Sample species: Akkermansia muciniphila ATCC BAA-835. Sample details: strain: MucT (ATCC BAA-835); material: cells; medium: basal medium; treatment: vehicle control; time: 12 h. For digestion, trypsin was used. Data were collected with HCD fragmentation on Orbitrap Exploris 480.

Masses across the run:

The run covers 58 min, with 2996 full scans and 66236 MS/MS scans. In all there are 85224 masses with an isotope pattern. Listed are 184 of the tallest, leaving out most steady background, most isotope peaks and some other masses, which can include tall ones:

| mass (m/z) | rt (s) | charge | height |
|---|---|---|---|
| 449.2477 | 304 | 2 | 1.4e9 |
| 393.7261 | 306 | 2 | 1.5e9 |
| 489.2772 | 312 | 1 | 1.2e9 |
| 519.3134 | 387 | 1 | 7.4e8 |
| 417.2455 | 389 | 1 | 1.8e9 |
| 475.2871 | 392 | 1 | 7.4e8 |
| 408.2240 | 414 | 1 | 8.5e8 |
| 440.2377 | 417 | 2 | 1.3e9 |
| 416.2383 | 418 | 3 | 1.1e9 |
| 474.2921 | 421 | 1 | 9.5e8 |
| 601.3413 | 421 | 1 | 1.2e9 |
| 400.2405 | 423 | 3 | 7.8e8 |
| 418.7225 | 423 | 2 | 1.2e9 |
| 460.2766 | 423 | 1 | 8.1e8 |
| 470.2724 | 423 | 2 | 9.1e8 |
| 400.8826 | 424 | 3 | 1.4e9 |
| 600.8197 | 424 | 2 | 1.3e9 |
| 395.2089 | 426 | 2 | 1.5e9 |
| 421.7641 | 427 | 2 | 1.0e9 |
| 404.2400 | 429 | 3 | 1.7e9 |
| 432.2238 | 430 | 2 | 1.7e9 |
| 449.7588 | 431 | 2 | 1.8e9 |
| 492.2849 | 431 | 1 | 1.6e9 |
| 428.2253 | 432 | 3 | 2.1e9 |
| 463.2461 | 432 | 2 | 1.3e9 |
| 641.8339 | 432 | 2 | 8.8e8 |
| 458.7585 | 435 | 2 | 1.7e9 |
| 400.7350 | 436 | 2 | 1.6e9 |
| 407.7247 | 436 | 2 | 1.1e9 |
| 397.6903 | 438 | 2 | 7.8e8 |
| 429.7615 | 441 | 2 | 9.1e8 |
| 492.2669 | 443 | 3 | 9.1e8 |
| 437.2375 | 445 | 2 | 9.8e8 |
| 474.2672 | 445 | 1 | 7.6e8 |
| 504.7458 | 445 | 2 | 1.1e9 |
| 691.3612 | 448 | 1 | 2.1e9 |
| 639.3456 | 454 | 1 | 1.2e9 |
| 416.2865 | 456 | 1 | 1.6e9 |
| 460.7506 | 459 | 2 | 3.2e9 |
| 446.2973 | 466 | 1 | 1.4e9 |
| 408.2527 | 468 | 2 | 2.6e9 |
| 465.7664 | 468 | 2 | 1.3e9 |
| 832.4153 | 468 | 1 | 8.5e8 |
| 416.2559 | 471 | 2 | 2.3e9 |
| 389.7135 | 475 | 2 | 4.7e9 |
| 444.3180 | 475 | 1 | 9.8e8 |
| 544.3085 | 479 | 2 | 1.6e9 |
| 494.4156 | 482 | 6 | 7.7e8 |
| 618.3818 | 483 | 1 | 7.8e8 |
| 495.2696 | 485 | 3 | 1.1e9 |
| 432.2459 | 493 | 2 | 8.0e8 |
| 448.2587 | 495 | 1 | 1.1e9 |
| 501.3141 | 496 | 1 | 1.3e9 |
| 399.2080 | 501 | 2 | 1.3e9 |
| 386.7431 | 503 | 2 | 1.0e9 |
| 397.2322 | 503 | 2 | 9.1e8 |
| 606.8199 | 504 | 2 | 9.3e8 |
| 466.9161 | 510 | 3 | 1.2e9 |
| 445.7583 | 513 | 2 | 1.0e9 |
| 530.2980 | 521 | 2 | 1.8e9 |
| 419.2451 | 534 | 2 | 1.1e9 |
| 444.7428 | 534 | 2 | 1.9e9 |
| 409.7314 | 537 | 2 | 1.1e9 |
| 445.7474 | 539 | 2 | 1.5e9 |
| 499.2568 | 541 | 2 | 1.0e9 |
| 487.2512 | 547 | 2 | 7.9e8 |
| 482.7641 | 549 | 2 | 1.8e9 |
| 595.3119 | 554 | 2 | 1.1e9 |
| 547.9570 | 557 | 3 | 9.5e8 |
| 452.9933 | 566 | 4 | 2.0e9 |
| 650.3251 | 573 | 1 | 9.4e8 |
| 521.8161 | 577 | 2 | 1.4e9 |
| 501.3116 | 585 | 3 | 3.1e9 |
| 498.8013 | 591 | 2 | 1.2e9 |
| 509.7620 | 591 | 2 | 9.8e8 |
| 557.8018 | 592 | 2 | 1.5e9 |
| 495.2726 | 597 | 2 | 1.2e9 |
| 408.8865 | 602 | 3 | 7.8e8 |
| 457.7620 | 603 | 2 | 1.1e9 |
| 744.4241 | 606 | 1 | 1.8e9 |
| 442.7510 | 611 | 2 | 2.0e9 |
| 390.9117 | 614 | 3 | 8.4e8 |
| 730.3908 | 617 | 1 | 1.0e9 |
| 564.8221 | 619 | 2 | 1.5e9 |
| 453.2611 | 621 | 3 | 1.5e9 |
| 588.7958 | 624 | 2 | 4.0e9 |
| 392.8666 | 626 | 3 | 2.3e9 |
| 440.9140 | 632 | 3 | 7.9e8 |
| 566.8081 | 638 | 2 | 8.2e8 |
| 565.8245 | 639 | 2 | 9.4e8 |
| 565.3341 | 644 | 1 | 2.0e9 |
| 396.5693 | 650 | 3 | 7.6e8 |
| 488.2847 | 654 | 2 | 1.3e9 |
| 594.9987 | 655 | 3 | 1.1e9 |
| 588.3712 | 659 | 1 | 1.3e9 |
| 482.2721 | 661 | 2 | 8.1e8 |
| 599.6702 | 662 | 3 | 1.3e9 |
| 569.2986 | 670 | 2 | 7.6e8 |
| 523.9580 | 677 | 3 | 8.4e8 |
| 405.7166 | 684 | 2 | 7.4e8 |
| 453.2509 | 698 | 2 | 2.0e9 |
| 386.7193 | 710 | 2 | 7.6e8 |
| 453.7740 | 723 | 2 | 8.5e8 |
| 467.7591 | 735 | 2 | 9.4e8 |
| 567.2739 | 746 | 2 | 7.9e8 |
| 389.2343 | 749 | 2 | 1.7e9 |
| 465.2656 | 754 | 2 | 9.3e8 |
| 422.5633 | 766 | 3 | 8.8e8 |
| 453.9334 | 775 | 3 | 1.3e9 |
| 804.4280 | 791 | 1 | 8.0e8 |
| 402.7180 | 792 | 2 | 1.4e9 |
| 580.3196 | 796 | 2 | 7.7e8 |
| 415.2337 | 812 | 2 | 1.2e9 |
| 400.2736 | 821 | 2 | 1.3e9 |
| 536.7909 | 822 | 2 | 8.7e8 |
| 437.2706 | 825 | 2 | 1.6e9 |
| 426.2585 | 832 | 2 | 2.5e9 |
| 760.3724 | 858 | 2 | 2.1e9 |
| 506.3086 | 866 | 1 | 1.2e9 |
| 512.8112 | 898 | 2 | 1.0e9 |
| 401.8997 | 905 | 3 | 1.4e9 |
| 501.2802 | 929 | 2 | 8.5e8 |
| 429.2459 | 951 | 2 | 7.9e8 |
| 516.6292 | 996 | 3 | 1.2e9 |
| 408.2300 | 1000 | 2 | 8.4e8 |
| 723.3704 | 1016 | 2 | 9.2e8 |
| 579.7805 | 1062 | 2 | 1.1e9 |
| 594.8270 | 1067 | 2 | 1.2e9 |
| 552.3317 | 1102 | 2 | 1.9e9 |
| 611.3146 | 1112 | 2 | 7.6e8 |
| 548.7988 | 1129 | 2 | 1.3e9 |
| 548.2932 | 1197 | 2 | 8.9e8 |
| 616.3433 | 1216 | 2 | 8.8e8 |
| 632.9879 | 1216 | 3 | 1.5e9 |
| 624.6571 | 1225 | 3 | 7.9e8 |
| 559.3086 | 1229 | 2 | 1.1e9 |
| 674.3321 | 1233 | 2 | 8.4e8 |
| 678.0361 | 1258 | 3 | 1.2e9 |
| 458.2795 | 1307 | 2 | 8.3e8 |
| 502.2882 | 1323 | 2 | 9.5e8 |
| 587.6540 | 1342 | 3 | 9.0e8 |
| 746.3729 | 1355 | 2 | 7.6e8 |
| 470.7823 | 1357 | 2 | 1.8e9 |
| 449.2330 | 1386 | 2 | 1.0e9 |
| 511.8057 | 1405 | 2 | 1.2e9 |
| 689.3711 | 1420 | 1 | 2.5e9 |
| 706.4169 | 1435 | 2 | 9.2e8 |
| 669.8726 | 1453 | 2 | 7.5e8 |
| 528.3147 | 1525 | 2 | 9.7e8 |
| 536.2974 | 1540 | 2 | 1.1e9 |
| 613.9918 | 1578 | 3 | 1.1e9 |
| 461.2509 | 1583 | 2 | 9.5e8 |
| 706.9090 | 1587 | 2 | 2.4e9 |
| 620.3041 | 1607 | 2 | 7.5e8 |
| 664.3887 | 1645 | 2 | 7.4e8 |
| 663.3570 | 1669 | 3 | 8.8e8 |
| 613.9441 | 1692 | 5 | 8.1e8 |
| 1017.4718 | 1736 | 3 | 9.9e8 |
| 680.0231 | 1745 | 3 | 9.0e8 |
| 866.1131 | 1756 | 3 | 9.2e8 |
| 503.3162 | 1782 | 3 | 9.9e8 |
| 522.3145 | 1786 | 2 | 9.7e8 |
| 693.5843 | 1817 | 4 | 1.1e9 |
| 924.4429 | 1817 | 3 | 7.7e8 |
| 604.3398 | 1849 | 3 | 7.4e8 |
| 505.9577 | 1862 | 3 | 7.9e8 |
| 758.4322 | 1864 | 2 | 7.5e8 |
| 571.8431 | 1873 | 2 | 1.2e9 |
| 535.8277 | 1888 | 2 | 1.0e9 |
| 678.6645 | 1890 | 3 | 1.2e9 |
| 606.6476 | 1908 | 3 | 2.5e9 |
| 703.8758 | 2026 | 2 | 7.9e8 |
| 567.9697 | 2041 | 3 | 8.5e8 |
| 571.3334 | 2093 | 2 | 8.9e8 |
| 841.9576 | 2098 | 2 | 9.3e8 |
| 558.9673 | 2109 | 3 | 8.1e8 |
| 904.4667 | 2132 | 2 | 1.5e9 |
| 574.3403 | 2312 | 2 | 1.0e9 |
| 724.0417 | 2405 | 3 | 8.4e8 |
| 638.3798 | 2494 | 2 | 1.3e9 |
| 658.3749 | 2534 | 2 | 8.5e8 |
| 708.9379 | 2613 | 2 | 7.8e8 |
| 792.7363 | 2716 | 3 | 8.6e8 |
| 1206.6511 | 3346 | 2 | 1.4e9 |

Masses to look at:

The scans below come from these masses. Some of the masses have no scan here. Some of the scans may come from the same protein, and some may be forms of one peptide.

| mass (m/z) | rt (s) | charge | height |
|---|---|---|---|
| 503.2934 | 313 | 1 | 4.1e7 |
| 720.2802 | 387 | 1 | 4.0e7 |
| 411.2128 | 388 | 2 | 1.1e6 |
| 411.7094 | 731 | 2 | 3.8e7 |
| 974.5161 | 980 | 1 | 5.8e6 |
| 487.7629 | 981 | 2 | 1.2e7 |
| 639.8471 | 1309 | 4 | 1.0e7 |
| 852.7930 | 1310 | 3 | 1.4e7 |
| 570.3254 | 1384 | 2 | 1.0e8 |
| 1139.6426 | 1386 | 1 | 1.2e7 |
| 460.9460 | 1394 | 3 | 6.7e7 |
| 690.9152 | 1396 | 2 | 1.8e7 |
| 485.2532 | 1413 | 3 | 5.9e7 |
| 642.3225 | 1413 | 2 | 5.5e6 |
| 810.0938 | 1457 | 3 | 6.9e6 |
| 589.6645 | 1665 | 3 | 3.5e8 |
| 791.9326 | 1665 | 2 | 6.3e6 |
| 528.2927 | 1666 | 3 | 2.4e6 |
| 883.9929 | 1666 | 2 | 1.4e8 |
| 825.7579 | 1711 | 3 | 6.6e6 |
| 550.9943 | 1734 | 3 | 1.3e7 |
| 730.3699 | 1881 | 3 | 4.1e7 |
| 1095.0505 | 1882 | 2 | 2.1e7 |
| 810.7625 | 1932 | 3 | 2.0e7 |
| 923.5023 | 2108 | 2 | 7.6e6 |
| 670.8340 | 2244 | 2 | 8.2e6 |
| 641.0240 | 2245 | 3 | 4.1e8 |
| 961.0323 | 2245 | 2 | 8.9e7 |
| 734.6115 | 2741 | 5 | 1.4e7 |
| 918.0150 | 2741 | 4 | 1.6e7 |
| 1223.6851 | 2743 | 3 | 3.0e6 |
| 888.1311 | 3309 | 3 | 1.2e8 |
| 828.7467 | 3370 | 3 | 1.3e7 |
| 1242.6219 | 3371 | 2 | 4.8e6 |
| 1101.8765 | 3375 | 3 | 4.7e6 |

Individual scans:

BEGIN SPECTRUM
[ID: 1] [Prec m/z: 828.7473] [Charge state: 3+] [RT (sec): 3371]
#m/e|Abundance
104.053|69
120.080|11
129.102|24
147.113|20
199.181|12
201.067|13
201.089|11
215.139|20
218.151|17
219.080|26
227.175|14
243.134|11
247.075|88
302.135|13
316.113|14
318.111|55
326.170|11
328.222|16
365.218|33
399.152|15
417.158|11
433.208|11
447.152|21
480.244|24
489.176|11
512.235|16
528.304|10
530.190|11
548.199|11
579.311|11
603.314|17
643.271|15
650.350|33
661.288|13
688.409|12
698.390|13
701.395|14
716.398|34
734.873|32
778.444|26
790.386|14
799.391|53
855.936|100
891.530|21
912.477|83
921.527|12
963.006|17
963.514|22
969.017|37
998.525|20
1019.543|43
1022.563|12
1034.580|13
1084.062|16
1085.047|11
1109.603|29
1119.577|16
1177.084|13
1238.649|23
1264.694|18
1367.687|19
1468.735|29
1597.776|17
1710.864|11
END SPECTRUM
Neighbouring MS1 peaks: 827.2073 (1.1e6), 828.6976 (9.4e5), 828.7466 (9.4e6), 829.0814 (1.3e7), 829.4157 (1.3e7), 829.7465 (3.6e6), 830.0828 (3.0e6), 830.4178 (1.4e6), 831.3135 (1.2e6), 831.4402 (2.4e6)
Sequence: MDAETLLLETEESMLKAVDFAK - secure
Source protein: Ribosome-recycling factor (frr, B2UKL9)
What each peak is:
147.113: y1
218.151: y2
365.218: y3
480.244: y4
579.311: y5
650.350: y6
778.444: y7
891.530: y8
1022.563: y9
1109.603: y10
1238.649: y11
1367.687: y12
1468.735: y13
734.873: y13++
1597.776: y14
799.391: y14++
1710.864: y15
855.936: y15++
912.477: y16++
969.017: y17++
1019.543: y18++
1084.062: y19++
1119.577: y20++
1177.084: y21++
247.075: b2
318.111: b3
447.152: b4
548.199: b5
661.288: b6
129.102: y1-H2O
790.386: y14-H2O++
530.190: b5-H2O
643.271: b6-H2O
219.080: a2
199.181: internal LL-CO
201.089: internal AE
215.139: internal TL
227.175: internal LL
243.134: internal LE
302.135: internal AET
316.113: internal DAE
328.222: internal TLL
417.158: internal DAET
433.208: internal AVDF
104.053: imm. M
120.080: imm. F

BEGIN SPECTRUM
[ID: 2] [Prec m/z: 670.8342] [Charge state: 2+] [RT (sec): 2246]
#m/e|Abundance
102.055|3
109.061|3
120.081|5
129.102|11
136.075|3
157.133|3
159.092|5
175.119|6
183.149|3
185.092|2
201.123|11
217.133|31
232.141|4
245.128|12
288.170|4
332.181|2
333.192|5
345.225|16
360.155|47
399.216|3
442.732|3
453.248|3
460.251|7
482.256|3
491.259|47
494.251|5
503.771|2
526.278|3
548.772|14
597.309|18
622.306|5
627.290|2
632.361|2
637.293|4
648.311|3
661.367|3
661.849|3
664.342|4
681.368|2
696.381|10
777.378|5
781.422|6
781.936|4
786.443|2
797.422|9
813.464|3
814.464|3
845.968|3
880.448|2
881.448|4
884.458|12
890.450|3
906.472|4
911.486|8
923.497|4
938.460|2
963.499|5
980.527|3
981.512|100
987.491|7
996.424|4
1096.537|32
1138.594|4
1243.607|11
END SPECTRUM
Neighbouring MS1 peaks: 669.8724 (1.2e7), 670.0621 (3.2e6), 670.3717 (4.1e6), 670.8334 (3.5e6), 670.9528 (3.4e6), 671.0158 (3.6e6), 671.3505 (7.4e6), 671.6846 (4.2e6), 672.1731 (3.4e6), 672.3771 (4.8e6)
Sequence: PFDPSTVHDIGR - secure
Source protein: Ribosome-recycling factor (frr, B2UKL9)
What each peak is:
175.119: y1
232.141: y2
345.225: y3
460.251: y4
597.309: y5
696.381: y6
797.422: y7
399.216: y7++
884.458: y8
442.732: y8++
981.512: y9
491.259: y9++
1096.537: y10
548.772: y10++
1243.607: y11
622.306: y11++
245.128: b2
360.155: b3
963.499: y9-H2O
482.256: y9-H2O++
217.133: a2
185.092: internal PS
201.123: internal TV
637.293: internal PSTVHD
120.081: imm. F

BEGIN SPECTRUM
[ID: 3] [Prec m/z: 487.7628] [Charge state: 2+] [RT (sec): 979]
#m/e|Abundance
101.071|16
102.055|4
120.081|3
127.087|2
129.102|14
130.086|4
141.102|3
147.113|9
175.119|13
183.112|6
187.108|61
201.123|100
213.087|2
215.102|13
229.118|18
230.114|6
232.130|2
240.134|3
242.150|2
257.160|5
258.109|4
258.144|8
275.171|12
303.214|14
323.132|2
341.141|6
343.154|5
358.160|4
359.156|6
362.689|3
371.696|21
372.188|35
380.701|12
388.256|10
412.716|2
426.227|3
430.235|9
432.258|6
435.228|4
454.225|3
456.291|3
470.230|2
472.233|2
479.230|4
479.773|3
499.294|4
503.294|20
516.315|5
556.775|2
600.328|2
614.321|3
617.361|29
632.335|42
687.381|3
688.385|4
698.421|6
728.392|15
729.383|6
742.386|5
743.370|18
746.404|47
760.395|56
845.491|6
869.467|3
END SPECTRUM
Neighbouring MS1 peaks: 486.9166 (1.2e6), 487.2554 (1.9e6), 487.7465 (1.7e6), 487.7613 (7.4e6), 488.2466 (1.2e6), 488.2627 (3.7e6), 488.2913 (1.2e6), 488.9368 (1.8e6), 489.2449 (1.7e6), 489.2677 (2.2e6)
Sequence: DLETQIQK - secure
Source protein: Ribosome-recycling factor (frr, B2UKL9)
What each peak is:
147.113: y1
275.171: y2
388.256: y3
516.315: y4
617.361: y5
746.404: y6
229.118: b2
358.160: b3
129.102: y1-H2O
130.086: y1-NH3
257.160: y2-H2O
258.144: y2-NH3
728.392: y6-H2O
729.383: y6-NH3
201.123: a2
359.156: internal ETQ
101.071: imm. Q
102.055: imm. E

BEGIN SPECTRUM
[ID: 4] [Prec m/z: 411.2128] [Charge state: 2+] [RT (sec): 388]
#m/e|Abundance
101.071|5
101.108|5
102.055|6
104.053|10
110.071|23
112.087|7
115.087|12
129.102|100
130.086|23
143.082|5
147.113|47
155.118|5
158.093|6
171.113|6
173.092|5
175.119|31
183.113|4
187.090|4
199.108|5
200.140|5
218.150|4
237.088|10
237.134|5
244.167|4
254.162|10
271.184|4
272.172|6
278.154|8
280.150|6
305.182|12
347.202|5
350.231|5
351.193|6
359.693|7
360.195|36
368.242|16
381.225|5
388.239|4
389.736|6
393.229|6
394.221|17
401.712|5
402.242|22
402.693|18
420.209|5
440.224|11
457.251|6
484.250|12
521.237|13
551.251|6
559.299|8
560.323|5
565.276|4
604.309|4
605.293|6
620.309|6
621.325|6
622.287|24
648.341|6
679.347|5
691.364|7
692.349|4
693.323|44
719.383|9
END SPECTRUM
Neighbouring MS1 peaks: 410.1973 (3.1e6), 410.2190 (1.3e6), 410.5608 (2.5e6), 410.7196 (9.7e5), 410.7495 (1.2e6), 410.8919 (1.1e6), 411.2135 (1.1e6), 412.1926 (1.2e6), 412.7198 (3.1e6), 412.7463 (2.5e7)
Sequence: KAAMDSAK - secure
Source protein: Ribosome-recycling factor (frr, B2UKL9)
What each peak is:
147.113: y1
218.150: y2
305.182: y3
420.209: y4
551.251: y5
622.287: y6
693.323: y7
200.140: b2
129.102: y1-H2O
130.086: y1-NH3
183.113: b2-NH3
101.108: a1
104.053: imm. M

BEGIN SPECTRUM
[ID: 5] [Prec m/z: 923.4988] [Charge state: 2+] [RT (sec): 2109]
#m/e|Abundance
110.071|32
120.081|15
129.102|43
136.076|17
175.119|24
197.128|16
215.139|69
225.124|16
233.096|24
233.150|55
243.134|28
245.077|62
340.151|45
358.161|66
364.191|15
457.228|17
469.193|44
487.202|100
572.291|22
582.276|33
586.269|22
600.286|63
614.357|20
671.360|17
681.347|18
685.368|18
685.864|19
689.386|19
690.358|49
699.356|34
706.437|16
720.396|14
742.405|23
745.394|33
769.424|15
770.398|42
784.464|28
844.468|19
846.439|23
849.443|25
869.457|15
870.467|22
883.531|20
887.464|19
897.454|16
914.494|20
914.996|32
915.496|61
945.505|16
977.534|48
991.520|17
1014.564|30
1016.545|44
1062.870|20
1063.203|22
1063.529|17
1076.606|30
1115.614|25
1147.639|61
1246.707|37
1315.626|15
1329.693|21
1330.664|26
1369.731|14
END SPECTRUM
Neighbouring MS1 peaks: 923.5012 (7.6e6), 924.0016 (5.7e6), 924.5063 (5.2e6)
Sequence: EIDELVAVKEKDIMTI - secure
Source protein: Ribosome-recycling factor (frr, B2UKL9)
What each peak is:
233.150: y2
364.191: y3
720.396: y6
849.443: y7
977.534: y8
1076.606: y9
1147.639: y10
1246.707: y11
243.134: b2
358.161: b3
487.202: b4
600.286: b5
699.356: b6
770.398: b7
869.457: b8
1369.731: b12
685.368: b12++
225.124: b2-H2O
340.151: b3-H2O
469.193: b4-H2O
582.276: b5-H2O
681.347: b6-H2O
215.139: a2
572.291: a5
671.360: a6
914.494: p-H2O++
914.996: p-NH3++
233.096: internal MT
245.077: internal DE
457.228: internal DELV
685.864: b12++ 13C
915.496: p-NH3++ 13C

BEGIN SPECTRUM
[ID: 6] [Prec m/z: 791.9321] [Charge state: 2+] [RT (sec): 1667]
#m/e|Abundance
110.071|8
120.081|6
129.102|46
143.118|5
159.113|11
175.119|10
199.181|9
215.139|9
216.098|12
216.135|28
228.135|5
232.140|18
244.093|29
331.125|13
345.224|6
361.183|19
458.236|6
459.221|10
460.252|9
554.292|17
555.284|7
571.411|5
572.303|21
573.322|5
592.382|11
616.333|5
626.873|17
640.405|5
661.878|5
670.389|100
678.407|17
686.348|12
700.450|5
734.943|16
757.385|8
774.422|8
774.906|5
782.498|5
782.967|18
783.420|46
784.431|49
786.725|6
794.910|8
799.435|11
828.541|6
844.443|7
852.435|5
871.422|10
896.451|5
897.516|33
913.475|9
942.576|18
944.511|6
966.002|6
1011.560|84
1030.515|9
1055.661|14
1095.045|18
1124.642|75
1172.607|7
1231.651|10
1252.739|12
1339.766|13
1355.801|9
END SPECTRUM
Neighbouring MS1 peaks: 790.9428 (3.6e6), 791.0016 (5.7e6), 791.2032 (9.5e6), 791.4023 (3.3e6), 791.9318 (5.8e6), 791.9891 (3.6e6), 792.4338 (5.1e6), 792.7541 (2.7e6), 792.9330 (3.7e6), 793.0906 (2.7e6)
Sequence: NESKLNLNPLVEGR - secure
Source protein: Ribosome-recycling factor (frr, B2UKL9)
What each peak is:
175.119: y1
232.140: y2
361.183: y3
460.252: y4
670.389: y6
784.431: y7
897.516: y8
1011.560: y9
1124.642: y10
1252.739: y11
626.873: y11++
1339.766: y12
244.093: b2
331.125: b3
459.221: b4
572.303: b5
686.348: b6
799.435: b7
913.475: b8
661.878: y12-NH3++
554.292: b5-H2O
555.284: b5-NH3
896.451: b8-NH3
216.098: a2
783.420: p-NH3++
216.135: internal SK
228.135: internal LN

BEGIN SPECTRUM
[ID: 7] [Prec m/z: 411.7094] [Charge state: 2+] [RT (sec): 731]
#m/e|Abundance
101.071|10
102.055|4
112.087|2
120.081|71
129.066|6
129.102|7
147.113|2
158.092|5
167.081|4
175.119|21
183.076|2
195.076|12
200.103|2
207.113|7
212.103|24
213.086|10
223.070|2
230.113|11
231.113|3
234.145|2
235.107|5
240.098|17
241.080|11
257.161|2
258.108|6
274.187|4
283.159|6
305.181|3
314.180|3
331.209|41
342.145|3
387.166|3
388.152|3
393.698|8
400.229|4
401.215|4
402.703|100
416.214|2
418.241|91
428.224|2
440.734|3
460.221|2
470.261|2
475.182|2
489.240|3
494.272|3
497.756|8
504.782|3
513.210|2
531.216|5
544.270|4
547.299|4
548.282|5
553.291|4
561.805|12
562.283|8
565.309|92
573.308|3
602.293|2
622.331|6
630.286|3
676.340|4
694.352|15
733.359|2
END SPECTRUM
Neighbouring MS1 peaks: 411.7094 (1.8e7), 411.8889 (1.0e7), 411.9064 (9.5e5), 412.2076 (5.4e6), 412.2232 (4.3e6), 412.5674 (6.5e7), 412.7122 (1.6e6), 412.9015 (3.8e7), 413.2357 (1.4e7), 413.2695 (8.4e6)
Sequence: QEFSGVR - secure
Source protein: Ribosome-recycling factor (frr, B2UKL9)
What each peak is:
175.119: y1
274.187: y2
331.209: y3
418.241: y4
565.309: y5
283.159: y5++
694.352: y6
258.108: b2
158.092: y1-NH3
257.161: y2-NH3
314.180: y3-NH3
400.229: y4-H2O
401.215: y4-NH3
547.299: y5-H2O
548.282: y5-NH3
676.340: y6-H2O
240.098: b2-H2O
241.080: b2-NH3
387.166: b3-H2O
388.152: b3-NH3
475.182: b4-NH3
531.216: b5-H2O
630.286: b6-H2O
101.071: a1
230.113: a2
402.703: p-H2O++
207.113: internal FS-CO
235.107: internal FS
102.055: imm. E
112.087: imm. R-NH3
120.081: imm. F

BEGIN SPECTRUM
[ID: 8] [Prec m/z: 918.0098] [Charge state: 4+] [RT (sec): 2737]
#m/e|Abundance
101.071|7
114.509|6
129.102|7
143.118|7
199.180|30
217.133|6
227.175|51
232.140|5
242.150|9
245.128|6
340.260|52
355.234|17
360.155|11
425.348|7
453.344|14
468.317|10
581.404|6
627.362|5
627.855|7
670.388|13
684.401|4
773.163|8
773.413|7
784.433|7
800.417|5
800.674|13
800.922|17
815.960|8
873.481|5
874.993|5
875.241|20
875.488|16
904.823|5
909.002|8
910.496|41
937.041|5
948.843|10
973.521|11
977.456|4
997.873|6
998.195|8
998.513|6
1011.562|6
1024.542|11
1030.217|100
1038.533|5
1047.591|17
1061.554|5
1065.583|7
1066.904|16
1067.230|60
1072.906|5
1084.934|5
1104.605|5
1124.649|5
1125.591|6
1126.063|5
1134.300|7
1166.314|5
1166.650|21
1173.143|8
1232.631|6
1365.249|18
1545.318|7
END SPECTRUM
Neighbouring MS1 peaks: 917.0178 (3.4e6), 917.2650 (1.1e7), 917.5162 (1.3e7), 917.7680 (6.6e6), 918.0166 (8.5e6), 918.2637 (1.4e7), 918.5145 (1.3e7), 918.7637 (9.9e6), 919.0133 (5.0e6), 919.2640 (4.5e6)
Against scan 6, this peptide measures about 2086.16 Da heavier. Recurring here: scan 6's y2, y6, y7 and y9.
Sequence: LILIQPFDPSTVHDIGRAINESKLNLNPLVEGR - probable
Source protein: Ribosome-recycling factor (frr, B2UKL9)
What each peak is:
232.140: y2
670.388: y6
784.433: y7
1011.562: y9
1104.605: y20++
1173.143: y21++
1365.249: y25++
910.496: y25+++
948.843: y26+++
997.873: y27+++
1030.217: y28+++
1072.906: y29+++
227.175: b2
340.260: b3
453.344: b4
581.404: b5
1124.649: b10
874.993: y16-H2O++
875.488: y16-NH3++
199.180: a2
425.348: a4
217.133: internal PF-CO
242.150: internal IQ
245.128: internal PF
355.234: internal LIQ
360.155: internal PFD
468.317: internal ILIQ
101.071: imm. Q

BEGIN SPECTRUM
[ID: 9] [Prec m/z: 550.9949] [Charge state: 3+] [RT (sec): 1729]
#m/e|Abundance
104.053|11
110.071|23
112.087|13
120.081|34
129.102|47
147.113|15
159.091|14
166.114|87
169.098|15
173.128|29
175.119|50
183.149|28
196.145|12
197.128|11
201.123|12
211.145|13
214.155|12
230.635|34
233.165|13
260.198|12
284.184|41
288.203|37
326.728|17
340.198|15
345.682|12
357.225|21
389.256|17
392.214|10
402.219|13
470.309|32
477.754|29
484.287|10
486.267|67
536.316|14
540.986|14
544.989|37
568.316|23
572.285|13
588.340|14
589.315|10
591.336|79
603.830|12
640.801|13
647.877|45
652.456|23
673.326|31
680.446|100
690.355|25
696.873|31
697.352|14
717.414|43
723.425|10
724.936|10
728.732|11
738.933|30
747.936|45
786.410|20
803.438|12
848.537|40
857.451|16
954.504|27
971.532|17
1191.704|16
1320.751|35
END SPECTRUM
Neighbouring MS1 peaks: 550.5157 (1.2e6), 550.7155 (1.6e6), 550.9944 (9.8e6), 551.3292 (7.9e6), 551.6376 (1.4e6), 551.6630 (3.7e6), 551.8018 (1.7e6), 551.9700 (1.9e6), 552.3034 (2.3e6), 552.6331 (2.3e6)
Sequence: SIRLPIPALTEERR - secure
Source protein: Ribosome-recycling factor (frr, B2UKL9)
What each peak is:
175.119: y1
166.114: y2++
230.635: y3++
690.355: y5
345.682: y5++
803.438: y6
402.219: y6++
971.532: y8
486.267: y8++
591.336: y10++
647.877: y11++
484.287: y12+++
201.123: b2
357.225: b3
470.309: b4
284.184: b5++
680.446: b6
389.256: b7++
848.537: b8
1191.704: b11
1320.751: b12
738.933: b13++
572.285: y4-NH3
673.326: y5-NH3
786.410: y6-NH3
857.451: y7-NH3
954.504: y8-NH3
477.754: y8-NH3++
717.414: y12-NH3++
340.198: b3-NH3
173.128: a2
544.989: p-H2O+++
169.098: internal PA
183.149: internal LP-CO
211.145: internal LP
112.087: imm. R-NH3

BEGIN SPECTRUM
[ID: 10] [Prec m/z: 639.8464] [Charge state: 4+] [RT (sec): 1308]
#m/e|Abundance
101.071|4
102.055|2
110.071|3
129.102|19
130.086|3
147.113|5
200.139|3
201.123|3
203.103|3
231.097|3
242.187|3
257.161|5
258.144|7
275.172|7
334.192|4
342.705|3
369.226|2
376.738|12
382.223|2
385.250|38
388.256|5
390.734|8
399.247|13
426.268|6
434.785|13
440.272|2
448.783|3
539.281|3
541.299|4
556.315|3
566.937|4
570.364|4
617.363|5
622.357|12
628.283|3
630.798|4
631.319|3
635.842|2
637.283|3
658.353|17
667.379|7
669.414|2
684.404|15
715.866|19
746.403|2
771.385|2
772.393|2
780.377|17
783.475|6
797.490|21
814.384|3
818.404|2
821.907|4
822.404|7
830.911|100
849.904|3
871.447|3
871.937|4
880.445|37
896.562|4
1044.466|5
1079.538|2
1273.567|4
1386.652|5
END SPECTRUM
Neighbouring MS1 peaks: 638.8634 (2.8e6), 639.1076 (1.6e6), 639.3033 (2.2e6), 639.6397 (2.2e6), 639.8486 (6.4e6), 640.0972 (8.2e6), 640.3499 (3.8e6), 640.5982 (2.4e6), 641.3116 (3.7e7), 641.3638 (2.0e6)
Relative to scan 3, the neutral mass is about 1581.85 Da heavier. The peaks in common include that scan's y1, y2, y3, y5 and y6.
Sequence: KLKAENIVTEDGQRDLETQIQK - secure
Source protein: Ribosome-recycling factor (frr, B2UKL9)
What each peak is:
147.113: y1
275.172: y2
388.256: y3
617.363: y5
746.403: y6
658.353: y11++
715.866: y12++
830.911: y14++
880.445: y15++
772.393: y20+++
242.187: b2
570.364: b5
684.404: b6
342.705: b6++
797.490: b7
399.247: b7++
896.562: b8
448.783: b8++
129.102: y1-H2O
130.086: y1-NH3
257.161: y2-H2O
258.144: y2-NH3
771.385: y13-H2O++
821.907: y14-H2O++
822.404: y14-NH3++
871.447: y15-H2O++
871.937: y15-NH3++
667.379: b6-NH3
334.192: b6-NH3++
390.734: b7-NH3++
440.272: b8-NH3++
200.139: internal KA
201.123: internal VT
203.103: internal TE-CO
231.097: internal TE
101.071: imm. Q
102.055: imm. E

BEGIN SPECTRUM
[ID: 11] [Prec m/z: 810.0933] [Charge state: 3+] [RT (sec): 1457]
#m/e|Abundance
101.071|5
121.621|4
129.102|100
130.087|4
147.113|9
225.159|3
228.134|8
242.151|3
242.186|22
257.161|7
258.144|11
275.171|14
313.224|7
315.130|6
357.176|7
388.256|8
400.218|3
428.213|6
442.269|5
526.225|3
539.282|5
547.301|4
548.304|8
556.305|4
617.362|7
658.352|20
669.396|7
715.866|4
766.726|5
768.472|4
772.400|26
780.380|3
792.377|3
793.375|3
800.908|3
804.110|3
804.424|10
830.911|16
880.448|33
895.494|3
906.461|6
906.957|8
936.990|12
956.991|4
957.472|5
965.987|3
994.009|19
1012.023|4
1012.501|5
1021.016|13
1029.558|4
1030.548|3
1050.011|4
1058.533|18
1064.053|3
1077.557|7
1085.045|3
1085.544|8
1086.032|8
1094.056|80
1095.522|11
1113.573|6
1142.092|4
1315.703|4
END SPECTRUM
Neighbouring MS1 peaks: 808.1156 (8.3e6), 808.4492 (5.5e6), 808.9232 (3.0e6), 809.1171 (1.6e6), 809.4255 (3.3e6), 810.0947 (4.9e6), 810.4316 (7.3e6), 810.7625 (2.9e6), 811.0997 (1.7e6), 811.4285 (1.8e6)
Compared with scan 10, this peptide measures about 128.10 Da lighter. The peaks in common include scan 10's y2, y3, y5, y11++, y12++, y14++, y15++ and y20+++. Moved by the same mass: scan 10's b5 to 442.269 (b4 here), b6 to 556.305 (b5 here), b7 to 669.396 (b6 here), b8 to 768.472 (b7 here).
Sequence: LKAENIVTEDGQRDLETQIQK - secure
Source protein: Ribosome-recycling factor (frr, B2UKL9)
What each peak is:
147.113: y1
275.171: y2
388.256: y3
617.362: y5
1315.703: y11
658.352: y11++
715.866: y12++
780.380: y13++
830.911: y14++
880.448: y15++
936.990: y16++
994.009: y17++
1058.533: y18++
1094.056: y19++
772.400: y20+++
242.186: b2
313.224: b3
442.269: b4
556.305: b5
669.396: b6
768.472: b7
1113.573: b10
906.461: b16++
956.991: b17++
1021.016: b18++
1077.557: b19++
129.102: y1-H2O
130.087: y1-NH3
257.161: y2-H2O
258.144: y2-NH3
1050.011: y18-NH3++
1085.045: y19-H2O++
1085.544: y19-NH3++
225.159: b2-NH3
539.282: b5-NH3
1012.023: b18-H2O++
1012.501: b18-NH3++
804.424: p-NH3+++
228.134: internal NI
242.151: internal QI
315.130: internal AEN
357.176: internal ENI
428.213: internal AENI
101.071: imm. Q
906.957: b16++ 13C

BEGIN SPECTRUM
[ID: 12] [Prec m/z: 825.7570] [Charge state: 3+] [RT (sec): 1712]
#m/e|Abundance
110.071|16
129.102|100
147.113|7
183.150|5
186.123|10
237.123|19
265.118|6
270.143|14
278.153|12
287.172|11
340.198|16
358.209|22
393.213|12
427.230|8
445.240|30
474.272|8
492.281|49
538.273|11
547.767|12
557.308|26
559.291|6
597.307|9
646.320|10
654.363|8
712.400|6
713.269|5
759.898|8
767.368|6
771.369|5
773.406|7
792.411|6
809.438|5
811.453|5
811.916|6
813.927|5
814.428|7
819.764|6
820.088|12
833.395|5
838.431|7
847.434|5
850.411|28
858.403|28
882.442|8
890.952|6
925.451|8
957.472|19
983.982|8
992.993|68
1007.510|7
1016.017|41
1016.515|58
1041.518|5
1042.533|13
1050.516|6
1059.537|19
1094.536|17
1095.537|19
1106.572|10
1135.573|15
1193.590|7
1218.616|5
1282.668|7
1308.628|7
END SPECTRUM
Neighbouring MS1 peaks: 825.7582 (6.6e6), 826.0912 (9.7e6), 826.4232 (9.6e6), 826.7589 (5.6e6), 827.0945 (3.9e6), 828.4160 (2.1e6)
Sequence: TGKASPGLVENLDVHVSSYGSVMK - secure
Source protein: Ribosome-recycling factor (frr, B2UKL9)
What each peak is:
147.113: y1
278.153: y2
771.369: y7
858.403: y8
957.472: y9
1094.536: y10
547.767: y10++
1193.590: y11
597.307: y11++
1308.628: y12
882.442: y16++
1016.017: y19++
1059.537: y20++
287.172: b3
358.209: b4
445.240: b5
712.400: b8
1282.668: b13
759.898: b15++
809.438: b16++
129.102: y1-H2O
1007.510: y19-NH3++
1050.516: y20-H2O++
270.143: b3-NH3
340.198: b4-H2O
427.230: b5-H2O
1041.518: b21-NH3++
819.764: p-H2O+++
820.088: p-NH3+++
110.071: imm. H
1016.515: y19++ 13C
1095.537: y10 13C

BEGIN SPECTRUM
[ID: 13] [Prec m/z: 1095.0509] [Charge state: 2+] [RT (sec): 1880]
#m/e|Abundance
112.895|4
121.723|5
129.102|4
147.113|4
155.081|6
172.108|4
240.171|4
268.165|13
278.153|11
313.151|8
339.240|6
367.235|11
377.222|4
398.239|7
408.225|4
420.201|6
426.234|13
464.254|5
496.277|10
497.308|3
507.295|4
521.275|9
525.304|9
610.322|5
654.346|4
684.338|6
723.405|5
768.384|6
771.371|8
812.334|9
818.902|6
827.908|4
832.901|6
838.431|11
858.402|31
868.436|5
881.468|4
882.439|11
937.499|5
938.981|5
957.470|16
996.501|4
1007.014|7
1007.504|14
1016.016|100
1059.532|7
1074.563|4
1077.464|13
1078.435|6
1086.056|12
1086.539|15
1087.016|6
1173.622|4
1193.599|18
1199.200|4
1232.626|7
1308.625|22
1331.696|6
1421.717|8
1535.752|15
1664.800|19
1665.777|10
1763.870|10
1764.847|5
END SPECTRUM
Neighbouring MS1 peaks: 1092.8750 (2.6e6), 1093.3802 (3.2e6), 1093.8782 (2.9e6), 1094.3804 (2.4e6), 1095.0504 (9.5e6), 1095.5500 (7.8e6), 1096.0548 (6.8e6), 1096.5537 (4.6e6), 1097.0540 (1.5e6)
Compared with scan 12, the neutral mass is about 286.16 Da lighter. Recurring here: scan 12's y7, y8, y9, y11, y12, y16++, y19++ and y20++. Shifted by that mass: scan 12's b8 to 426.234 (b5 here), b13 to 996.501 (b10 here).
Sequence: ASPGLVENLDVHVSSYGSVMK - secure
Source protein: Ribosome-recycling factor (frr, B2UKL9)
What each peak is:
147.113: y1
278.153: y2
377.222: y3
464.254: y4
521.275: y5
684.338: y6
771.371: y7
858.402: y8
957.470: y9
1193.599: y11
1308.625: y12
1421.717: y13
1535.752: y14
1664.800: y15
832.901: y15++
1763.870: y16
882.439: y16++
938.981: y17++
1016.016: y19++
1059.532: y20++
313.151: b4
426.234: b5
525.304: b6
654.346: b7
768.384: b8
881.468: b9
996.501: b10
1232.626: b12
1331.696: b13
129.102: y1-H2O
1007.014: y19-H2O++
1007.504: y19-NH3++
408.225: b5-H2O
507.295: b6-H2O
398.239: a5
497.308: a6
1086.539: p-NH3++
155.081: internal PG
268.165: internal PGL
367.235: internal PGLV
496.277: internal PGLVE
610.322: internal PGLVEN

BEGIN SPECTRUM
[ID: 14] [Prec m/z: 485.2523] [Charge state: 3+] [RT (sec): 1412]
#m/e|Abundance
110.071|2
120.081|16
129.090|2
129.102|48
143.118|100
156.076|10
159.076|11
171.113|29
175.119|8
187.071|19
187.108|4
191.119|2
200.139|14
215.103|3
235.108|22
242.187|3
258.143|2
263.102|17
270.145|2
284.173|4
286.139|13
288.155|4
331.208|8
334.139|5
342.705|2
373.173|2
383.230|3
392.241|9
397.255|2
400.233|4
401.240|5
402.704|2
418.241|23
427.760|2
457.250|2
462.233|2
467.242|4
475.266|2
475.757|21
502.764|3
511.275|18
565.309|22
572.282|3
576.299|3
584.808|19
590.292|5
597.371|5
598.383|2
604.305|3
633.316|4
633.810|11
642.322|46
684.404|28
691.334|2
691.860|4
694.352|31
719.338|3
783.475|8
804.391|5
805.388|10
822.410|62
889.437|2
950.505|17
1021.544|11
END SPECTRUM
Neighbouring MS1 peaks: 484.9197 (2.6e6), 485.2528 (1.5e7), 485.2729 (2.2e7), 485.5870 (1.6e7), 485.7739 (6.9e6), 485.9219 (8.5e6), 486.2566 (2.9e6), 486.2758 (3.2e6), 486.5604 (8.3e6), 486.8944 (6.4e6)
Against scan 7, this peptide measures about 631.33 Da heavier. Recurring here: scan 7's y1, y3, y4, y5 and y6. Moved by the same mass: that scan's b2 to 889.437 (b8 here).
Sequence: AVDFAKQEFSGVR - secure
Source protein: Ribosome-recycling factor (frr, B2UKL9)
What each peak is:
175.119: y1
331.208: y3
418.241: y4
565.309: y5
694.352: y6
822.410: y7
950.505: y8
475.757: y8++
1021.544: y9
511.275: y9++
584.808: y10++
642.322: y11++
691.860: y12++
171.113: b2
286.139: b3
889.437: b8
400.233: y4-H2O
805.388: y7-NH3
402.704: y7-H2O++
467.242: y8-NH3++
502.764: y9-NH3++
576.299: y10-NH3++
633.316: y11-H2O++
633.810: y11-NH3++
143.118: a2
258.143: a3
187.108: internal VD-CO
200.139: internal AK
215.103: internal VD
235.108: internal FS
263.102: internal DF
334.139: internal DFA
462.233: internal DFAK
475.266: internal FAKQ
120.081: imm. F
Probable second peptide in the scan: DAVSSLLKH (2+), giving y1 156.076, b2 187.071, y2 284.173, b4 373.173, y3 397.255, y5 597.371, y6 684.404, y7 783.475

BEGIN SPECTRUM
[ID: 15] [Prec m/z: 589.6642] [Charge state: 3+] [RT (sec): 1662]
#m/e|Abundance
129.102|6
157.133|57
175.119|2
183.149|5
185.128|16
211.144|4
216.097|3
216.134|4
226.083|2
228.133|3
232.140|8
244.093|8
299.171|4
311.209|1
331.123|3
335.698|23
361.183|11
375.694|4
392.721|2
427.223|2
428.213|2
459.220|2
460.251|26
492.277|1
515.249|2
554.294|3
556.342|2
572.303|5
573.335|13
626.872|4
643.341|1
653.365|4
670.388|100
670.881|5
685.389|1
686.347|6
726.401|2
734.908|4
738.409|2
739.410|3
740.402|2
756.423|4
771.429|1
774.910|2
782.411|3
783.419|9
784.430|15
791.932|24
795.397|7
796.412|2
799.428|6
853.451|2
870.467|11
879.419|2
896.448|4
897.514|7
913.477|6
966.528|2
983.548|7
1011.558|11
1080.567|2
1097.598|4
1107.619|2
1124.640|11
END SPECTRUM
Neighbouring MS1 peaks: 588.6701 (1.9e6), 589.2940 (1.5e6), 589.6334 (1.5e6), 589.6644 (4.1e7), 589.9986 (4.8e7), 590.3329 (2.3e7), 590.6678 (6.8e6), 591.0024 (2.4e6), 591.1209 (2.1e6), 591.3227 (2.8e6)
Against scan 6, this peptide measures about 184.12 Da heavier. The two peak together, so the shorter may have broken off the longer in the ion source. Shared peaks include that scan's y3, y4, y6, y7, y8, y9, y10 and y11++. Moved by the same mass: scan 6's b2 to 428.213 (b4 here), b3 to 515.249 (b5 here), b4 to 643.341 (b6 here), b5 to 756.423 (b7 here), b6 to 870.467 (b8 here).
Sequence: AINESKLNLNPLVEGR - secure
Source protein: Ribosome-recycling factor (frr, B2UKL9)
What each peak is:
175.119: y1
232.140: y2
361.183: y3
460.251: y4
573.335: y5
670.388: y6
335.698: y6++
784.430: y7
392.721: y7++
897.514: y8
1011.558: y9
1124.640: y10
626.872: y11++
734.908: y13++
791.932: y14++
185.128: b2
299.171: b3
428.213: b4
515.249: b5
643.341: b6
756.423: b7
870.467: b8
983.548: b9
492.277: b9++
1097.598: b10
653.365: y6-NH3
1107.619: y10-NH3
726.401: y13-NH3++
783.419: y14-NH3++
738.409: b7-H2O
427.223: b8-NH3++
966.528: b9-NH3
1080.567: b10-NH3
157.133: a2
183.149: internal PL-CO
211.144: internal PL
216.097: internal NE-CO
216.134: internal SK
226.083: internal NE-H2O
228.133: internal IN
244.093: internal NE
331.123: internal NES
459.220: internal NESK

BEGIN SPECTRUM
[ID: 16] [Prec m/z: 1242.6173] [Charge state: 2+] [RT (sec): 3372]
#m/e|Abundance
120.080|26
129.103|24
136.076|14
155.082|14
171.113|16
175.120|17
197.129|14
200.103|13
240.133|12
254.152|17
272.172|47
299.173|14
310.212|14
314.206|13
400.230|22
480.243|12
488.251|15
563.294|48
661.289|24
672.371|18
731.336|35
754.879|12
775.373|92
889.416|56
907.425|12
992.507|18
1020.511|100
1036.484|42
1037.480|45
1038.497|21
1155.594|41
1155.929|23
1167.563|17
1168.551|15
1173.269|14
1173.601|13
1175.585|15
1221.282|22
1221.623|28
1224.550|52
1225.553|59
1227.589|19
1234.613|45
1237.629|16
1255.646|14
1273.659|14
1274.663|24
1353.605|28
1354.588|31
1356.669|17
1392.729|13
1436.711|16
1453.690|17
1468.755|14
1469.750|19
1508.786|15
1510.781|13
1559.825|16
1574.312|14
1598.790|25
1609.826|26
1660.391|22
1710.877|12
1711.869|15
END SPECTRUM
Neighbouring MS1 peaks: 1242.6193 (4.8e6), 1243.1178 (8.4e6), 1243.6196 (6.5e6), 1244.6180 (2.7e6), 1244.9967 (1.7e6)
The same neutral mass as scan 1, at another charge and at about the same time. Shared peaks include that scan's b6, y4, y13 and y15.
Sequence: MDAETLLLETEESMLKAVDFAK - uncertain; alternatively M[Oxidation]QVTGQITPDAGGYFSINRKER - outside chance
Another sequence also explains some of the peaks.
Source protein: Ribosome-recycling factor (frr, B2UKL9), if the peptide is right
What each peak is under the best match:
480.243: y4
1468.755: y13
1710.877: y15
661.289: b6
129.103: y1-H2O
1221.623: y11-NH3
120.080: imm. F
1469.750: y13 13C
1711.869: y15 13C

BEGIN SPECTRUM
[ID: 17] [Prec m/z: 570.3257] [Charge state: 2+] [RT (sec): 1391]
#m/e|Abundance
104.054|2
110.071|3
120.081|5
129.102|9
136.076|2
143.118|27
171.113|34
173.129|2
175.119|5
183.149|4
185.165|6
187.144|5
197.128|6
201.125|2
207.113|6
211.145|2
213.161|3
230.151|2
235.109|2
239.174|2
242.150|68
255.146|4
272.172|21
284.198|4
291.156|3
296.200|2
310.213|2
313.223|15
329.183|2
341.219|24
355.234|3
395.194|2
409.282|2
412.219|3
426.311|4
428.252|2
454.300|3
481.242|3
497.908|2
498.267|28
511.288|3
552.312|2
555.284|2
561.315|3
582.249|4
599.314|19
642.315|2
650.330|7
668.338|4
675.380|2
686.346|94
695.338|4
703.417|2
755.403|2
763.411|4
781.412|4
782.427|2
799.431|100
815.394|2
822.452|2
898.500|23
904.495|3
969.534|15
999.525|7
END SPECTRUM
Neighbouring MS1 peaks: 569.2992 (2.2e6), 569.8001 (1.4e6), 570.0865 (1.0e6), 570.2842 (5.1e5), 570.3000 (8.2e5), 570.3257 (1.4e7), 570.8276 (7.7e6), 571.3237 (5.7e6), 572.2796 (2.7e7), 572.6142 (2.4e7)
Sequence: GLAVISTPEPR - secure
Source protein: Ribosome-recycling factor (frr, B2UKL9)
What each peak is:
175.119: y1
272.172: y2
498.267: y4
599.314: y5
686.346: y6
799.431: y7
898.500: y8
969.534: y9
171.113: b2
242.150: b3
341.219: b4
454.300: b5
255.146: y2-NH3
481.242: y4-NH3
291.156: y5-H2O++
668.338: y6-H2O
143.118: a2
313.223: a4
561.315: p-H2O++
173.129: internal IS-CO
185.165: internal VI-CO
201.125: internal IS
213.161: internal VI
284.198: internal LAV

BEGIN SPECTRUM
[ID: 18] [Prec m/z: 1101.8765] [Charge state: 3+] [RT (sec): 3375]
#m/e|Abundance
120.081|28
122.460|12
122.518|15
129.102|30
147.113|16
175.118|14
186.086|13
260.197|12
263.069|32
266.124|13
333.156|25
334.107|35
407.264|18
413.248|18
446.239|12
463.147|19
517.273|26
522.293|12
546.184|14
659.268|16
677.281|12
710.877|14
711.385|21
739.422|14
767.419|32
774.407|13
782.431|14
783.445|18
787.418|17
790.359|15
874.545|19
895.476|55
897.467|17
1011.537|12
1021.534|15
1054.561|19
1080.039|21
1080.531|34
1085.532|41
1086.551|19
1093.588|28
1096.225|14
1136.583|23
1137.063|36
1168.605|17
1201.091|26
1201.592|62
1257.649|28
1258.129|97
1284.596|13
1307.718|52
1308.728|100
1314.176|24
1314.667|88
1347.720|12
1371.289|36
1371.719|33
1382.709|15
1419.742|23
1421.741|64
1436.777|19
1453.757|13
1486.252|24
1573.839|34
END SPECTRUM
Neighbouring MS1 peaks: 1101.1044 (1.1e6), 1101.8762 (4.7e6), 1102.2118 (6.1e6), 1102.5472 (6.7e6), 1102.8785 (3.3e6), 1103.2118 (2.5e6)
Sequence: M[Oxidation]DAETLLLETEESMLKAVDFAKQEFSGVR - probable
Source protein: Ribosome-recycling factor (frr, B2UKL9)
What each peak is:
175.118: y1
1021.534: y9
1168.605: y10
1382.709: y12
1453.757: y13
1136.583: y20++
1201.091: y21++
1257.649: y22++
1314.176: y23++
263.069: b2
334.107: b3
463.147: b4
677.281: b6
790.359: b7
782.431: y14-H2O++
546.184: b5-H2O
659.268: b6-H2O
120.081: imm. F
1201.592: y21++ 13C

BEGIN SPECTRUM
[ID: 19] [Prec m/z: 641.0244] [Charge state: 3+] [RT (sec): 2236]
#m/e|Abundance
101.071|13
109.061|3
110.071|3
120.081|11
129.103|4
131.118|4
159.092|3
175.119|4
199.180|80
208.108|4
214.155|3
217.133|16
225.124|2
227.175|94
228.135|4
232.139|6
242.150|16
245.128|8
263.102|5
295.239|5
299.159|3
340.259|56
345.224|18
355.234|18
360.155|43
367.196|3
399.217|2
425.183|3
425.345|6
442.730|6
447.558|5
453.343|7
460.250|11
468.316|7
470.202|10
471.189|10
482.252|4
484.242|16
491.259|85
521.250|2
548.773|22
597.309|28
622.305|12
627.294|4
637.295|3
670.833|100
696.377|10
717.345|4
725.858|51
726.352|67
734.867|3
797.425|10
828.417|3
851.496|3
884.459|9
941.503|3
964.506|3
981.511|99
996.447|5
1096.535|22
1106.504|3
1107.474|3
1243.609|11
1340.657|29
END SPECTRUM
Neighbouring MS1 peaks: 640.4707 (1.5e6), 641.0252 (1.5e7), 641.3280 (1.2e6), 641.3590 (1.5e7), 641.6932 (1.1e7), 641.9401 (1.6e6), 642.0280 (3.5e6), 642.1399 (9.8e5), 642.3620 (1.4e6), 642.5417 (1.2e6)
Against scan 2, this peptide measures about 580.40 Da heavier. The two peak together, so the shorter may have broken off the longer in the ion source. The peaks in common include that scan's y8, y8++, y9, y9++, y10, y10++, y11 and y11++.
Sequence: LILIQPFDPSTVHDIGR - secure
Source protein: Ribosome-recycling factor (frr, B2UKL9)
What each peak is:
175.119: y1
232.139: y2
345.224: y3
460.250: y4
597.309: y5
299.159: y5++
696.377: y6
797.425: y7
399.217: y7++
884.459: y8
442.730: y8++
981.511: y9
491.259: y9++
1096.535: y10
548.773: y10++
1243.609: y11
622.305: y11++
1340.657: y12
670.833: y12++
734.867: y13++
227.175: b2
340.259: b3
453.343: b4
482.252: y9-H2O++
725.858: y13-H2O++
726.352: y13-NH3++
199.180: a2
425.345: a4
214.155: internal IQ-CO
217.133: internal PF-CO
242.150: internal IQ
245.128: internal PF
263.102: internal FD
355.234: internal LIQ
360.155: internal PFD
468.316: internal ILIQ
637.295: internal PSTVHD
101.071: imm. Q
110.071: imm. H
120.081: imm. F

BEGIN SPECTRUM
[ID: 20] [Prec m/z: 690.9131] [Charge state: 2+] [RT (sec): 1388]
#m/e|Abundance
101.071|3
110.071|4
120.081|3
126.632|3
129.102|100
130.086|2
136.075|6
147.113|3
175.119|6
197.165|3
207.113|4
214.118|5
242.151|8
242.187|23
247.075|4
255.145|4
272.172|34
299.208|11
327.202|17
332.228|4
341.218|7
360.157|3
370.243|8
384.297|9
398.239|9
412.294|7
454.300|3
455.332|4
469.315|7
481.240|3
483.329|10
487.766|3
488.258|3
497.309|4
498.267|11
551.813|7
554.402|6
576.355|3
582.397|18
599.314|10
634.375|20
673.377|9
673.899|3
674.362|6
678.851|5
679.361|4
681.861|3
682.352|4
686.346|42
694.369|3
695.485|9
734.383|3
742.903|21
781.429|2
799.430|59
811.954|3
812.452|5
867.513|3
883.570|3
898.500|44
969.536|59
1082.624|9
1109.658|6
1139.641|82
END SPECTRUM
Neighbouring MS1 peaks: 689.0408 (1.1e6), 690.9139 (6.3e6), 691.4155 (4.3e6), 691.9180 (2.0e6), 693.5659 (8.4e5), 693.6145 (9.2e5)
Against scan 17, the neutral mass is about 241.17 Da heavier. The peaks in common include that scan's y1, y2, y4, y5, y6, y7, y8 and y9. Shifted by that mass: scan 17's b2 to 412.294 (b4 here), b3 to 483.329 (b5 here), b4 to 582.397 (b6 here), b5 to 695.485 (b7 here).
Sequence: LKGLAVISTPEPR - secure
Source protein: Ribosome-recycling factor (frr, B2UKL9)
What each peak is:
175.119: y1
272.172: y2
498.267: y4
599.314: y5
686.346: y6
799.430: y7
898.500: y8
969.536: y9
1082.624: y10
1139.641: y11
634.375: y12++
242.187: b2
299.208: b3
412.294: b4
483.329: b5
582.397: b6
695.485: b7
883.570: b9
1109.658: b11
255.145: y2-NH3
481.240: y4-NH3
384.297: a4
455.332: a5
554.402: a6
242.151: internal GLA
341.218: internal GLAV
370.243: internal KGLA

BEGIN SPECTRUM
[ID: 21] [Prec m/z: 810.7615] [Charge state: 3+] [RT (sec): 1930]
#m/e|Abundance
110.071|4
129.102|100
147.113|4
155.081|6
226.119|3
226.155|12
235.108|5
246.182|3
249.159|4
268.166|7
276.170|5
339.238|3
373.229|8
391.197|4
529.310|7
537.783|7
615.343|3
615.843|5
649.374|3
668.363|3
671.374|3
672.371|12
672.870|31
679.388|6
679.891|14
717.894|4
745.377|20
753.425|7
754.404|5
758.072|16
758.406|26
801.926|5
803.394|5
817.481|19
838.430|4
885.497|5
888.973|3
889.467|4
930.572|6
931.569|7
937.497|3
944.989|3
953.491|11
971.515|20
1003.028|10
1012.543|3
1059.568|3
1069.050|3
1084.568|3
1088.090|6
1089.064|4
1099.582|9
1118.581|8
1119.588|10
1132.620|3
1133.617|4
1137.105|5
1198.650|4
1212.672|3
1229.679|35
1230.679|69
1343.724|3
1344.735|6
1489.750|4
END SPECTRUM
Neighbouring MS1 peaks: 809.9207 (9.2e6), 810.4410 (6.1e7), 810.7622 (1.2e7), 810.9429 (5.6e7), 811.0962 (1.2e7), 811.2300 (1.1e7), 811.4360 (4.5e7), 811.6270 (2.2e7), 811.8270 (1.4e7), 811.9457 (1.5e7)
Relative to scan 13, this peptide measures about 241.18 Da heavier. Recurring here: scan 13's y1. Shifted by that mass, divided by the ion's charge: that scan's y7 to 1012.543 (y9 here), y8 to 1099.582 (y10 here), y9 to 1198.650 (y11 here), y15++ to 953.491 (y17++ here), y16++ to 1003.028 (y18++ here).
Sequence: ASPGLVENLDVHVSSYGSVMKLK - probable
Source protein: Ribosome-recycling factor (frr, B2UKL9)
What each peak is:
147.113: y1
1012.543: y9
1099.582: y10
1198.650: y11
668.363: y12++
717.894: y13++
888.973: y16++
953.491: y17++
1003.028: y18++
1059.568: y19++
1088.090: y20++
758.072: y21+++
129.102: y1-H2O
944.989: y17-NH3++
110.071: imm. H
758.406: y21+++ 13C
889.467: y16++ 13C
Probable second peptide in the scan: DFKPSDLPPYTLVK (2+), giving y2 246.182, b3 391.197, b7 803.394, y7 817.481, y8 930.572, y10 1132.620, y11 1229.679

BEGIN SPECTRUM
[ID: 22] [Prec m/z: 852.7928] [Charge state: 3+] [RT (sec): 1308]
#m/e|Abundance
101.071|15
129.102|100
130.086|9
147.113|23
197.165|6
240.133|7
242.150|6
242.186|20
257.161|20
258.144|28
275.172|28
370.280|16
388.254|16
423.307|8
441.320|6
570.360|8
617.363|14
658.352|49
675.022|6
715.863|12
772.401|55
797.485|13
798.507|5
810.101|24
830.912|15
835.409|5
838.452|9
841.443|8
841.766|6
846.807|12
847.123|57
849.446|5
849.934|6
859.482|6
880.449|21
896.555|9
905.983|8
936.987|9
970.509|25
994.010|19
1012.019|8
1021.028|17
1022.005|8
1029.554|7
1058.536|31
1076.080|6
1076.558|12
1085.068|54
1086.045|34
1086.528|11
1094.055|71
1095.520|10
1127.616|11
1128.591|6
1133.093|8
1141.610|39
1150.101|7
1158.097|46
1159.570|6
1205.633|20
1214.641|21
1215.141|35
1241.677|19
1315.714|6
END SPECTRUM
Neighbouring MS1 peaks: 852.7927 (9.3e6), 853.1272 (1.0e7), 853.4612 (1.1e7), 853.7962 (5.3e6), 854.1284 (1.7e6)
The same neutral mass as scan 10, in a different charge state and at about the same time. Recurring here: scan 10's y2, y3, y5, y11++, y12++, y14++, y15++ and y20+++.
Sequence: KLKAENIVTEDGQRDLETQIQK - secure
Source protein: Ribosome-recycling factor (frr, B2UKL9)
What each peak is:
147.113: y1
275.172: y2
388.254: y3
617.363: y5
859.482: y7
1315.714: y11
658.352: y11++
715.863: y12++
830.912: y14++
880.449: y15++
936.987: y16++
994.010: y17++
1058.536: y18++
1094.055: y19++
1158.097: y20++
772.401: y20+++
1214.641: y21++
810.101: y21+++
242.186: b2
370.280: b3
441.320: b4
570.360: b5
797.485: b7
896.555: b8
1241.677: b11
849.446: b15++
905.983: b16++
970.509: b17++
1021.028: b18++
1085.068: b19++
1141.610: b20++
1205.633: b21++
129.102: y1-H2O
130.086: y1-NH3
257.161: y2-H2O
258.144: y2-NH3
423.307: b4-H2O
1012.019: b18-H2O++
1076.558: b19-NH3++
1133.093: b20-NH3++
847.123: p-NH3+++
242.150: internal QI
101.071: imm. Q
1215.141: y21++ 13C

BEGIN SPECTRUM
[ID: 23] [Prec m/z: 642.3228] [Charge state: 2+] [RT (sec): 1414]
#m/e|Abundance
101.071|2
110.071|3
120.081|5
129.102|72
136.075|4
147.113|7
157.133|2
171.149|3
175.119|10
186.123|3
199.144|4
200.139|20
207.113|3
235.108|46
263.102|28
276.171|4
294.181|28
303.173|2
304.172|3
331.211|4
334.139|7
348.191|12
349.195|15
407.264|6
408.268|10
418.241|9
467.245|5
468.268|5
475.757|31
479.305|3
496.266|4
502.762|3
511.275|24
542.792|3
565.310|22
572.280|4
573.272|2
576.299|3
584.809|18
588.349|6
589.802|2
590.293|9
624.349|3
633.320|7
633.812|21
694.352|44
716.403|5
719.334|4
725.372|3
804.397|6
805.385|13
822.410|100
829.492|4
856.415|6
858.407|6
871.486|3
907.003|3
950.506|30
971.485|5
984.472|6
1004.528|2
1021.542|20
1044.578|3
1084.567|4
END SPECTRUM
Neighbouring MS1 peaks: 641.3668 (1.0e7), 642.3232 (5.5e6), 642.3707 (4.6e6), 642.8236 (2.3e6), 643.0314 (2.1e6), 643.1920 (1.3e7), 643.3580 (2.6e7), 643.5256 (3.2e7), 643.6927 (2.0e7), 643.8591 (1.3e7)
Compared with scan 14, this peptide measures about 170.10 Da lighter. The two peak together, so the shorter may have broken off the longer in the ion source. Recurring here: that scan's y5, y6, y7, y8, y8++, y9, y9++ and y10++. Shifted by that mass: that scan's b8 to 719.334 (b6 here).
Sequence: DFAKQEFSGVR - secure
Source protein: Ribosome-recycling factor (frr, B2UKL9)
What each peak is:
175.119: y1
331.211: y3
418.241: y4
565.310: y5
694.352: y6
822.410: y7
950.506: y8
475.757: y8++
1021.542: y9
511.275: y9++
584.809: y10++
263.102: b2
334.139: b3
590.293: b5
719.334: b6
804.397: y7-H2O
805.385: y7-NH3
467.245: y8-NH3++
502.762: y9-NH3++
576.299: y10-NH3++
572.280: b5-H2O
573.272: b5-NH3
235.108: a2
633.320: p-H2O++
633.812: p-NH3++
200.139: internal AK
101.071: imm. Q
120.081: imm. F

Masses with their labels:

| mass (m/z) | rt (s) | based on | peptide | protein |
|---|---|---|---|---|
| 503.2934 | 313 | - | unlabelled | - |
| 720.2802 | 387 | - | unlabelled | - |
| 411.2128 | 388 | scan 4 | KAAMDSAK | frr |
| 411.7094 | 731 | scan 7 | QEFSGVR | frr |
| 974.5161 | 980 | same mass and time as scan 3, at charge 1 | DLETQIQK | frr |
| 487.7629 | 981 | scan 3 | DLETQIQK | frr |
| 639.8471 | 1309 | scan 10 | KLKAENIVTEDGQRDLETQIQK | frr |
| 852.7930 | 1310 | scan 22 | KLKAENIVTEDGQRDLETQIQK | frr |
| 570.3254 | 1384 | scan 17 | GLAVISTPEPR | frr |
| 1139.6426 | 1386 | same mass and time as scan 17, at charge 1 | GLAVISTPEPR | frr |
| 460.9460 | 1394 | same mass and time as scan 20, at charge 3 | LKGLAVISTPEPR | frr |
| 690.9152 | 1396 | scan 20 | LKGLAVISTPEPR | frr |
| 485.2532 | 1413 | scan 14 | AVDFAKQEFSGVR | frr |
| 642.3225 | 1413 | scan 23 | DFAKQEFSGVR | frr |
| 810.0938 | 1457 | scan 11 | LKAENIVTEDGQRDLETQIQK | frr |
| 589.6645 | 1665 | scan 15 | AINESKLNLNPLVEGR | frr |
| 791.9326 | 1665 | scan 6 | NESKLNLNPLVEGR | frr |
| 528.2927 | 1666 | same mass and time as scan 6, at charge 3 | NESKLNLNPLVEGR | frr |
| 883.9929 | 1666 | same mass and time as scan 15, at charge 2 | AINESKLNLNPLVEGR | frr |
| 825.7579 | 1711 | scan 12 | TGKASPGLVENLDVHVSSYGSVMK | frr |
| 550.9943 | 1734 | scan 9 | SIRLPIPALTEERR | frr |
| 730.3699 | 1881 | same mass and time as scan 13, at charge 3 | ASPGLVENLDVHVSSYGSVMK | frr |
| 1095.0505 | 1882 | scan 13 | ASPGLVENLDVHVSSYGSVMK | frr |
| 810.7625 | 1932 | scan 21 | ASPGLVENLDVHVSSYGSVMKLK | frr |
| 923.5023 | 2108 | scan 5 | EIDELVAVKEKDIMTI | frr |
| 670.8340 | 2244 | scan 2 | PFDPSTVHDIGR | frr |
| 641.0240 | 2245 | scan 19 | LILIQPFDPSTVHDIGR | frr |
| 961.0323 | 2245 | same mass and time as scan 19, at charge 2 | LILIQPFDPSTVHDIGR | frr |
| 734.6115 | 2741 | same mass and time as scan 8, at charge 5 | LILIQPFDPSTVHDIGRAINESKLNLNPLVEGR | frr |
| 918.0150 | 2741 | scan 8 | LILIQPFDPSTVHDIGRAINESKLNLNPLVEGR | frr |
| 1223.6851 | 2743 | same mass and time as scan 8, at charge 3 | LILIQPFDPSTVHDIGRAINESKLNLNPLVEGR | frr |
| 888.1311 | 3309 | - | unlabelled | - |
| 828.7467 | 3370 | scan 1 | MDAETLLLETEESMLKAVDFAK | frr |
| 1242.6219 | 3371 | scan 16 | MDAETLLLETEESMLKAVDFAK (uncertain) | frr, if the peptide is right |
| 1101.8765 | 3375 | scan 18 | M[Oxidation]DAETLLLETEESMLKAVDFAKQEFSGVR | frr |

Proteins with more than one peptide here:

- Scans 1, 2, 3, 4, 5, 6, 7, 8, 9, 10, 11, 12, 13, 14, 15, 17, 18, 19, 20, 21, 22 and 23: 21 peptides of Ribosome-recycling factor (frr, B2UKL9). These scans cover residues 1-113, 136-165 and 173-188 of its 188 residues. Scan 16 may belong here too.